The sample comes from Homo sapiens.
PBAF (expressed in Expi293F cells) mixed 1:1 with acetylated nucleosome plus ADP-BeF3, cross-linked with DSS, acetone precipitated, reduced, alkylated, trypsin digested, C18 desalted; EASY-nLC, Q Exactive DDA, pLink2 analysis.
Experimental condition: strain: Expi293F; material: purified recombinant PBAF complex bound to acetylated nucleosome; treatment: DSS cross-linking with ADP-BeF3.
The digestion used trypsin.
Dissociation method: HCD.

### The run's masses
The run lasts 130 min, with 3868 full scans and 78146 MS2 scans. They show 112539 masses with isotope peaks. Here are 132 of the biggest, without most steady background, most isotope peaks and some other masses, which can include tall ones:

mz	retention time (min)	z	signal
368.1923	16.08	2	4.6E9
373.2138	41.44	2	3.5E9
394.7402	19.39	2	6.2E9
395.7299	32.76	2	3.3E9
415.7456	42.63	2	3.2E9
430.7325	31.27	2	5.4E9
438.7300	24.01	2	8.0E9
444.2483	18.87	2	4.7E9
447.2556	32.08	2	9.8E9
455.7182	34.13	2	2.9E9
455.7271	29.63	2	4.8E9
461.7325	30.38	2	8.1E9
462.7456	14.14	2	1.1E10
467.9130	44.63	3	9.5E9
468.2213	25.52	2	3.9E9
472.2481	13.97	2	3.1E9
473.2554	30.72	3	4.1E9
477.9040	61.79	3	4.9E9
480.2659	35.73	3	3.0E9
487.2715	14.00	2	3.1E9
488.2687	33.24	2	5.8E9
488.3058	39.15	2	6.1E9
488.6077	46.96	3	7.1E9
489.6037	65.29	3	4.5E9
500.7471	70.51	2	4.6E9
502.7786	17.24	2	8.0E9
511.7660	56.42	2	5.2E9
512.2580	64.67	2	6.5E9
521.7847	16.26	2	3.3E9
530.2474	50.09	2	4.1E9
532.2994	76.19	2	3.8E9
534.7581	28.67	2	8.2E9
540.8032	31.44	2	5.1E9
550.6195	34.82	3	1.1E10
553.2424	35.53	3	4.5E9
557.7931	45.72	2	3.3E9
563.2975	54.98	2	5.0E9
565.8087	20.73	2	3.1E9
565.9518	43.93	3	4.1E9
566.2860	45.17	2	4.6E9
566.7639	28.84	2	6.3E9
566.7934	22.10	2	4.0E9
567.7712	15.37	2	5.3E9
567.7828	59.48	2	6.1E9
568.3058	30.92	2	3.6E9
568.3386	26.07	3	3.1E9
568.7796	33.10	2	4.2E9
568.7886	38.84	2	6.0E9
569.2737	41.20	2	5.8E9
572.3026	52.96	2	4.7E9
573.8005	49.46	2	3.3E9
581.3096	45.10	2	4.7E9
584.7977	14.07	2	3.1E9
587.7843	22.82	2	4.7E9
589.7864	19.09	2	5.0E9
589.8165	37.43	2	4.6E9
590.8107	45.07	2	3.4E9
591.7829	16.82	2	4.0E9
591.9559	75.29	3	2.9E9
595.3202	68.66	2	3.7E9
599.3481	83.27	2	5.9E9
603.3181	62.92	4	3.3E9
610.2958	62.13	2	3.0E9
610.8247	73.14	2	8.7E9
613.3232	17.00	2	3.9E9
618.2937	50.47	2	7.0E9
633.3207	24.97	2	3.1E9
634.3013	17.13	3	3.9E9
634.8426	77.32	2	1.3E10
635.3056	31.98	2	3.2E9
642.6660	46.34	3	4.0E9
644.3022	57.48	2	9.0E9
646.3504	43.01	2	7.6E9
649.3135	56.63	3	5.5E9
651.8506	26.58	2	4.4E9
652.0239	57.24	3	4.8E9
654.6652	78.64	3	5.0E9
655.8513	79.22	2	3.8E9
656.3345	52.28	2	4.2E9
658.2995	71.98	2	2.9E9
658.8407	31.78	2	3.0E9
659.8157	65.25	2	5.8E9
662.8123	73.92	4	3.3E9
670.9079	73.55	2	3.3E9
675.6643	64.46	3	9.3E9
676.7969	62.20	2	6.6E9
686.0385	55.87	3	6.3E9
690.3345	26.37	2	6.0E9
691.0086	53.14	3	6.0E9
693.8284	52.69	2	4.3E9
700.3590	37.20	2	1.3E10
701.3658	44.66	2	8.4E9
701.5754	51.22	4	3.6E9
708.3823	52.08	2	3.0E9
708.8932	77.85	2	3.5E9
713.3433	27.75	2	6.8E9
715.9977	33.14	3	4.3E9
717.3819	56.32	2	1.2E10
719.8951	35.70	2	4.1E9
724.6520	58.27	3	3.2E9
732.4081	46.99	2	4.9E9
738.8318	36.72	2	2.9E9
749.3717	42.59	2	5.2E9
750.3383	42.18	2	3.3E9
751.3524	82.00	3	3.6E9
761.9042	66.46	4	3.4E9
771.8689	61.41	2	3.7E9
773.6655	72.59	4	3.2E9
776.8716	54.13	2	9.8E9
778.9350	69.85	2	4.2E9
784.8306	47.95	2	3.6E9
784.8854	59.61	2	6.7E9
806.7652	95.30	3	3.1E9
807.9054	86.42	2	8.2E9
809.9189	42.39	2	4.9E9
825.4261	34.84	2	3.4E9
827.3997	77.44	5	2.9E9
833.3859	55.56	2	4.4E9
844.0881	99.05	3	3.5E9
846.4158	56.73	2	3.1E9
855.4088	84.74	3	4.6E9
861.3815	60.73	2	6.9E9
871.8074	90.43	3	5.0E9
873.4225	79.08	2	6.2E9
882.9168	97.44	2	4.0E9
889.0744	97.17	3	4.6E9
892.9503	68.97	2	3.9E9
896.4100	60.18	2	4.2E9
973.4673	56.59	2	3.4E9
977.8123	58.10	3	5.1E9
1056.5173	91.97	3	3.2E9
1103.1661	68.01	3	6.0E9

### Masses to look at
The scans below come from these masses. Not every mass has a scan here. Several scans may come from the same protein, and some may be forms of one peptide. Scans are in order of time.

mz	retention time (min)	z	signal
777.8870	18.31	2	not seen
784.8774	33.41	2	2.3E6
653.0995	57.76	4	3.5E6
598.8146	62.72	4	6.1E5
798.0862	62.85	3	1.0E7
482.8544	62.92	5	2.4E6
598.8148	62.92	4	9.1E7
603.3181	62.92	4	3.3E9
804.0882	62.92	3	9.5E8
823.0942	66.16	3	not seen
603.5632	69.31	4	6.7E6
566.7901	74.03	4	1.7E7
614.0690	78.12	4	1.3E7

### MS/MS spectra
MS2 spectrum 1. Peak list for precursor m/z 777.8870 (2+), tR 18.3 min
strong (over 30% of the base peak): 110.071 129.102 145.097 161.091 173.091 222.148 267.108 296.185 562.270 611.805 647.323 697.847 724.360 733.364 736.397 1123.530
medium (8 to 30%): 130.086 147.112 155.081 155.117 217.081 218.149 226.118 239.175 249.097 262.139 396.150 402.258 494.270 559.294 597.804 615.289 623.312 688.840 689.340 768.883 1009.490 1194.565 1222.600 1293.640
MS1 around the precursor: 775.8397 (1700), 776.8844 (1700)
Sequence: KVEHEISEGNVATAA
Confidence: 0.99
Protein: SWI/SNF complex subunit SMARCC1 (SMARCC1, Q92922)
Matched peaks:
* 110.071 = immonium H
* 145.097 = int AT-CO
* 155.081 = int AT-H2O
* 161.091 = y2
* 173.091 = int AT
* 217.081 = int SE
* 249.097 = int EH-H2O
* 262.139 = y3
* 267.108 = int EH
* 396.150 = int EHE
* 494.270 = b4
* 562.270 = b10++
* 611.805 = b11++
* 623.312 = b5
* 647.323 = b12++
* 688.840 = b13-H2O++
* 689.340 = b13-NH3++
* 697.847 = b13++
* 724.360 = b14-H2O++
* 733.364 = b14++
* 736.397 = b6
* 768.883 = precursor-H2O++
* 1009.490 = b9
* 1123.530 = b10
* 1222.600 = b11
* 1293.640 = b12

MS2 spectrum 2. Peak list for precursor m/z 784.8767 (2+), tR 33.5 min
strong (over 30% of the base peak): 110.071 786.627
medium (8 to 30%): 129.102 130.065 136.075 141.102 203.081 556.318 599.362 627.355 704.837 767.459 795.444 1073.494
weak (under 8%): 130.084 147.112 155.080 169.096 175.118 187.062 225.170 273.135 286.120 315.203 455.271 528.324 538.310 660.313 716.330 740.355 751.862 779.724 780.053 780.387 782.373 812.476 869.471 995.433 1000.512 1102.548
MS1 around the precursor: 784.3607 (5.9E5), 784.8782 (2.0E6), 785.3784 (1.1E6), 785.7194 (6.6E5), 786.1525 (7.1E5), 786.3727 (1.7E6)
Sequence: VEHEISEGNVATAAAA
Confidence: 0.50
Alternatives: other [0.50]
Protein: SWI/SNF complex subunit SMARCC1 (SMARCC1, Q92922), if the peptide is right
Matched peaks:
* 110.071 = immonium H
* 556.318 = y7-H2O
* 660.313 = b13-H2O++
* 704.837 = b14++
* 740.355 = b15++
* 995.433 = b9

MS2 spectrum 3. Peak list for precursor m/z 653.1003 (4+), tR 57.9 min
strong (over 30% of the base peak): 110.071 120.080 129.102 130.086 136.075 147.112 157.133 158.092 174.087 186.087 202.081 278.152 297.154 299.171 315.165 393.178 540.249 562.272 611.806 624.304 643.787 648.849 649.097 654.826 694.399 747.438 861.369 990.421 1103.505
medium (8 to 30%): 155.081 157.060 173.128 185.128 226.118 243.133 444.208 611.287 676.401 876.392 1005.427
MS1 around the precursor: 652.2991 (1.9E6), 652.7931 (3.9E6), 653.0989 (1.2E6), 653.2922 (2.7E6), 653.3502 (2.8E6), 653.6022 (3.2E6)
Sequence: KVEHEISEGNVATAAAAALASAATKAK
Confidence: 0.60
Alternatives: other [0.40]
Protein: SWI/SNF complex subunit SMARCC1 (SMARCC1, Q92922), if the peptide is right
Matched peaks:
* 110.071 = immonium H
* 129.102 = y1-H2O
* 130.086 = y1-NH3
* 147.112 = y1
* 315.165 = int ATAA
* 562.272 = b10++
* 611.806 = b11++
* 648.849 = precursor-NH3++++
* 649.097 = precursor-NH3++++ 13C
* 676.401 = y7
* 694.399 = y16++
* 747.438 = y8

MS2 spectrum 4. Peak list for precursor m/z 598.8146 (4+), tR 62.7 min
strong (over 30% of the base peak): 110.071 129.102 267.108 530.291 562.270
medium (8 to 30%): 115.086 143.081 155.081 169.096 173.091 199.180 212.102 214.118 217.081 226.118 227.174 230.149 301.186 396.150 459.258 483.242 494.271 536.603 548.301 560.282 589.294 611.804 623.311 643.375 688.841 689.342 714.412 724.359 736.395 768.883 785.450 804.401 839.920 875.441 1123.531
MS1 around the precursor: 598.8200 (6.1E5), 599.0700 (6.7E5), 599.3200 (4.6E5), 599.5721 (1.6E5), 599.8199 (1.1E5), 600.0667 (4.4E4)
Compared with scan 1, the neutral mass is about 837.47 Da heavier. The peaks in common include scan 1's b4, b5, b6, b10, b10++ and b11++.
Sequence: KVEHEISEGNVATAAAAALASAAT[Dehydrated]K
Confidence: 0.85
Alternatives: other [0.15]
Protein: SWI/SNF complex subunit SMARCC1 (SMARCC1, Q92922)
Matched peaks:
* 110.071 = immonium H
* 115.086 = int AA-CO
* 129.102 = y1-H2O
* 143.081 = int AA
* 155.081 = int AT[Dehydrated]
* 173.091 = int AT
* 214.118 = int NV
* 217.081 = int SE
* 226.118 = int AAT[Dehydrated]
* 230.149 = y2
* 267.108 = int EH
* 301.186 = y3
* 396.150 = int EHE
* 459.258 = y5
* 494.271 = b4
* 530.291 = y6
* 536.603 = b16+++
* 560.282 = b17+++
* 562.270 = b10++
* 611.804 = b11++
* 623.311 = b5
* 643.375 = y7
* 688.841 = b13-H2O++
* 689.342 = b13-H2O++ 13C
* 714.412 = y8
* 724.359 = b14-H2O++
* 736.395 = b6
* 768.883 = b15++
* 785.450 = y9
* 804.401 = b16++
* 839.920 = b17++
* 875.441 = b18++
* 1123.531 = b10

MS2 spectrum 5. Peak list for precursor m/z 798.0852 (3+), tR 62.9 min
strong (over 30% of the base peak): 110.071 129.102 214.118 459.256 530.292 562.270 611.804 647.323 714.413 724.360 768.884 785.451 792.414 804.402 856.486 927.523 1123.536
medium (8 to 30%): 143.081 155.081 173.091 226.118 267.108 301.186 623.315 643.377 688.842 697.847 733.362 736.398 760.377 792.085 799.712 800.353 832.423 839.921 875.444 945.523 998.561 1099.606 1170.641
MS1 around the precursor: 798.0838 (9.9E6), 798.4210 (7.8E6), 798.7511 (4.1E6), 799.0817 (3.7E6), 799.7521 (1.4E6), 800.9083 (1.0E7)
The same neutral mass as scan 4, at another charge and at about the same time. Shared peaks include that scan's b17++, b18++, y3, y5, y6, y7, y8 and y9.
Sequence: KVEHEISEGNVATAAAAALASAAT[Dehydrated]K
Confidence: 0.70
Alternatives: KVEHEISEGNVATAAAAALAS[Dehydrated]AATK [0.15]
These differ only in where the modification sits.
Protein: SWI/SNF complex subunit SMARCC1 (SMARCC1, Q92922)
Matched peaks, taking the likeliest candidate:
* 110.071 = immonium H
* 129.102 = y1-H2O
* 143.081 = int AA
* 155.081 = int AT[Dehydrated]
* 173.091 = int AT
* 214.118 = int NV
* 226.118 = int AAT[Dehydrated]
* 267.108 = int EH
* 301.186 = y3
* 459.256 = y5
* 530.292 = y6
* 562.270 = b10++
* 611.804 = b11++
* 623.315 = b5
* 643.377 = y7
* 647.323 = b12++
* 688.842 = b13-H2O++
* 697.847 = b13++
* 714.413 = y8
* 724.360 = b14-H2O++
* 733.362 = b14++
* 736.398 = b6
* 760.377 = b15-NH3++
* 768.884 = b15++
* 785.451 = y9
* 792.085 = precursor-H2O+++
* 792.414 = precursor-NH3+++
* 804.402 = b16++
* 839.921 = b17++
* 856.486 = y10
* 875.444 = b18++
* 927.523 = y11
* 998.561 = y12
* 1099.606 = y13
* 1123.536 = b10
* 1170.641 = y14

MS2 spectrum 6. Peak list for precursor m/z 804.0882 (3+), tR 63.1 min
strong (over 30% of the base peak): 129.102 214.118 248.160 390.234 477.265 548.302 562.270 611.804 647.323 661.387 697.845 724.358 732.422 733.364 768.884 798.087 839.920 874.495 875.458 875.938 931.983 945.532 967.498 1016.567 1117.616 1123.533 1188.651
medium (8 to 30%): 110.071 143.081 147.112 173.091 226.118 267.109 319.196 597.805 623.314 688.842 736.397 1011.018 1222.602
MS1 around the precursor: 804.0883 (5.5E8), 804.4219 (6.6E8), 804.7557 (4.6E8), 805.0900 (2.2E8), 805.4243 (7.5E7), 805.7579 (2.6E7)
Against scan 4, this peptide measures about 18.01 Da heavier. The peaks in common include that scan's b5, b6, b10, b10++, b11++, b15++ and b17++. Moved by the same mass: that scan's y2 to 248.160, y3 to 319.196, y5 to 477.265, y6 to 548.302, y7 to 661.387.
Sequence: KVEHEISEGNVATAAAAALASAATK
Confidence: 0.99
Protein: SWI/SNF complex subunit SMARCC1 (SMARCC1, Q92922)
Matched peaks:
* 110.071 = immonium H
* 129.102 = y1-H2O
* 143.081 = int AA
* 147.112 = y1
* 173.091 = int AT
* 214.118 = int NV
* 248.160 = y2
* 267.109 = int EH
* 319.196 = y3
* 390.234 = y4
* 477.265 = y5
* 548.302 = y6
* 562.270 = b10++
* 611.804 = b11++
* 623.314 = b5
* 647.323 = b12++
* 661.387 = y7
* 688.842 = b13-H2O++
* 697.845 = b13++
* 724.358 = b14-H2O++
* 732.422 = y8
* 733.364 = b14++
* 736.397 = b6
* 768.884 = b15++
* 798.087 = precursor-H2O+++
* 839.920 = b17++
* 874.495 = y10
* 931.983 = b19++
* 945.532 = y11
* 967.498 = b20++
* 1011.018 = b21++
* 1016.567 = y12
* 1117.616 = y13
* 1123.533 = b10
* 1188.651 = y14
* 1222.602 = b11

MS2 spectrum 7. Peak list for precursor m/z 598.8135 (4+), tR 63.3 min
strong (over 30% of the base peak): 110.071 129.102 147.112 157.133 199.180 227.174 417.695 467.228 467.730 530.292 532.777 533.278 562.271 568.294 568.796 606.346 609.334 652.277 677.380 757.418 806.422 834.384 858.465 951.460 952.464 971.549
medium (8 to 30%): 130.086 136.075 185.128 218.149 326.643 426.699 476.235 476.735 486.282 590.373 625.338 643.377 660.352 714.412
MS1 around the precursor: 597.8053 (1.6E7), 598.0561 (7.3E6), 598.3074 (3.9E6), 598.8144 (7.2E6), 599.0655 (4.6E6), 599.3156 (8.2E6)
Sequence: KVEHEISEGNVATAAAAALASAAT[Dehydrated]K
Confidence: 0.20
Alternatives: KVEHEISEGNVATAAAAALAS[Dehydrated]AATK [0.15]; other [0.65]
These differ only in where the modification sits.
Protein: SWI/SNF complex subunit SMARCC1 (SMARCC1, Q92922), if the peptide is right
Matched peaks, taking the likeliest candidate:
* 110.071 = immonium H
* 129.102 = y1-H2O
* 130.086 = y1-NH3
* 147.112 = y1
* 467.730 = b8-H2O++
* 476.735 = b8++
* 530.292 = y6
* 562.271 = b10++
* 643.377 = y7
* 714.412 = y8
* 952.464 = b8

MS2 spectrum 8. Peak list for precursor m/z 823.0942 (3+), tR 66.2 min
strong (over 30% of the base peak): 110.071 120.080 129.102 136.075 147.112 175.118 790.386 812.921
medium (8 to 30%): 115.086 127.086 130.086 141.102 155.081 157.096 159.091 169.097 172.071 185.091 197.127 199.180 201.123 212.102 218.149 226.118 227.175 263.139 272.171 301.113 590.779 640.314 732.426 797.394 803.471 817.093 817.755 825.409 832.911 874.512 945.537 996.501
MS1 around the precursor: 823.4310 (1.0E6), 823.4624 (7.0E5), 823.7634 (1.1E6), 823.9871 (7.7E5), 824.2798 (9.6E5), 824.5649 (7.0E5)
Sequence: KVEH[Carbamidomethyl]EISEGNVATAAAAALASAATK
Confidence: 0.20
Alternatives: KVE[Carbamidomethyl]HEISEGNVATAAAAALASAATK [0.05]; KVEHE[Carbamidomethyl]ISEGNVATAAAAALASAATK [0.05]; KVEHEISE[Carbamidomethyl]GNVATAAAAALASAATK [0.05]; other [0.65]
These differ only in where the modification sits.
Protein: SWI/SNF complex subunit SMARCC1 (SMARCC1, Q92922), if the peptide is right
Matched peaks, taking the likeliest candidate:
* 110.071 = immonium H
* 129.102 = y1-H2O
* 130.086 = y1-NH3
* 147.112 = y1
* 301.113 = int EGN
* 590.779 = b10++
* 640.314 = b11++
* 732.426 = y8
* 797.394 = b15++
* 803.471 = y9
* 817.093 = precursor-H2O+++
* 832.911 = b16++
* 874.512 = y10
* 945.537 = y11

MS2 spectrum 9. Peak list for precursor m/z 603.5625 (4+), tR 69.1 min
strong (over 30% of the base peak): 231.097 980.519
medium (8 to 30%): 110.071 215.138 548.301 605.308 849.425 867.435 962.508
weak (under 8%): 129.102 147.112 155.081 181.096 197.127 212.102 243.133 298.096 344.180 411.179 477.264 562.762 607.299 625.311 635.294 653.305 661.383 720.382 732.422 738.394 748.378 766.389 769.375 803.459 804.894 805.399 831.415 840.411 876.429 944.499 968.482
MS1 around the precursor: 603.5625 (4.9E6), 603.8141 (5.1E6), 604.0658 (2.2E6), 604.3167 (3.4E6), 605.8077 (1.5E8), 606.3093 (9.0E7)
Against scan 6, the neutral mass is about 0.98 Da heavier. Recurring here: scan 6's y1, y5, y6, y7 and y8. Moved by the same mass, divided by the ion's charge: that scan's b10++ to 562.762, b15++ to 769.375, b17++ to 840.411.
Sequence: KVEHEISEGN[Deamidated]VATAAAAALASAATK
Confidence: 0.75
Alternatives: other [0.25]
Protein: SWI/SNF complex subunit SMARCC1 (SMARCC1, Q92922), if the peptide is right
Matched peaks:
* 110.071 = immonium H
* 129.102 = y1-H2O
* 147.112 = y1
* 477.264 = y5
* 548.301 = y6
* 562.762 = b10++
* 661.383 = y7
* 732.422 = y8
* 769.375 = b15++
* 803.459 = y9
* 804.894 = b16++
* 805.399 = b16++ 13C
* 840.411 = b17++

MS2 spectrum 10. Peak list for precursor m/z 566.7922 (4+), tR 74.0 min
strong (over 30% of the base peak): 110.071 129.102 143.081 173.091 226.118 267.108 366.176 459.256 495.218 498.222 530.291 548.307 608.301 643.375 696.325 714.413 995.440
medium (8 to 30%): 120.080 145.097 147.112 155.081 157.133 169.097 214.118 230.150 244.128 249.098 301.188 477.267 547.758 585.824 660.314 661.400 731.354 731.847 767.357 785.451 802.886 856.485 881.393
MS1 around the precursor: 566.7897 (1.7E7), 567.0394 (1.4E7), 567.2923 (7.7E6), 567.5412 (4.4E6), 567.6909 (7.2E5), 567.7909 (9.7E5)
Sequence: unassigned

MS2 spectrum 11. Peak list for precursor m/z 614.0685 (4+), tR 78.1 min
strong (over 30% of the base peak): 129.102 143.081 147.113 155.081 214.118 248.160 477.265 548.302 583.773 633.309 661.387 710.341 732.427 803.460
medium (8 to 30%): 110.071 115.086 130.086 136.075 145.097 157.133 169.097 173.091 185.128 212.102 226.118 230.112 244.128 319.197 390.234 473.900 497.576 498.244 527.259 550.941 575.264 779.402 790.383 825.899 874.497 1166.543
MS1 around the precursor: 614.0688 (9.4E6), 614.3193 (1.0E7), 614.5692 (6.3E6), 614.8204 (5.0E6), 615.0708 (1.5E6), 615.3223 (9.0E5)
Sequence: [Carbamyl]-KVEHEISEGNVATAAAAALASAATK
Confidence: 0.50
Alternatives: other [0.50]
Protein: SWI/SNF complex subunit SMARCC1 (SMARCC1, Q92922), if the peptide is right
Matched peaks:
* 110.071 = immonium H
* 115.086 = int AA-CO
* 129.102 = y1-H2O
* 130.086 = y1-NH3
* 143.081 = int AA
* 145.097 = int AT-CO
* 147.113 = y1
* 155.081 = int AT-H2O
* 157.133 = int AL-CO
* 173.091 = int AT
* 185.128 = int AL
* 212.102 = int ASA-H2O
* 214.118 = int NV
* 226.118 = int ATA-H2O
* 230.112 = int ASA
* 244.128 = int ATA
* 248.160 = y2
* 319.197 = y3
* 390.234 = y4
* 477.265 = y5
* 498.244 = b8++
* 527.259 = b15+++
* 548.302 = y6
* 550.941 = b16+++
* 575.264 = b10-NH3++
* 583.773 = b10++
* 633.309 = b11++
* 661.387 = y7
* 710.341 = b13-H2O++
* 732.427 = y8
* 779.402 = b6
* 790.383 = b15++
* 803.460 = y9
* 825.899 = b16++
* 874.497 = y10
* 1166.543 = b10

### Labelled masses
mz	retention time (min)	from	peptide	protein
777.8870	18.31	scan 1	KVEHEISEGNVATAA	SMARCC1
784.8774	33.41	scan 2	VEHEISEGNVATAAAA (uncertain)	SMARCC1, if the peptide is right
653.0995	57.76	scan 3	KVEHEISEGNVATAAAAALASAATKAK (uncertain)	SMARCC1, if the peptide is right
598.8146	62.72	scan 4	KVEHEISEGNVATAAAAALASAAT[Dehydrated]K	SMARCC1
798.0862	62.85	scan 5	KVEHEISEGNVATAAAAALASAAT[Dehydrated]K (site uncertain)	SMARCC1
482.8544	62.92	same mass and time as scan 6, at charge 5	KVEHEISEGNVATAAAAALASAATK	SMARCC1
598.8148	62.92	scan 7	KVEHEISEGNVATAAAAALASAAT[Dehydrated]K (only a guess)	SMARCC1, if the peptide is right
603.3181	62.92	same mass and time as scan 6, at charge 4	KVEHEISEGNVATAAAAALASAATK	SMARCC1
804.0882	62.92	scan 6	KVEHEISEGNVATAAAAALASAATK	SMARCC1
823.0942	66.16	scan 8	KVEH[Carbamidomethyl]EISEGNVATAAAAALASAATK (only a guess)	SMARCC1, if the peptide is right
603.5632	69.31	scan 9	KVEHEISEGN[Deamidated]VATAAAAALASAATK (uncertain)	SMARCC1, if the peptide is right
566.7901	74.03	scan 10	no label	-
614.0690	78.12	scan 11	[Carbamyl]-KVEHEISEGNVATAAAAALASAATK (only a guess)	SMARCC1, if the peptide is right

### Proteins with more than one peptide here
- Scans 1, 4, 5 and 6: 2 peptides of SWI/SNF complex subunit SMARCC1 (SMARCC1, Q92922). These scans cover residues 856-880 of its 1105 residues. Scans 2, 3, 7, 8, 9 and 11 may belong here too.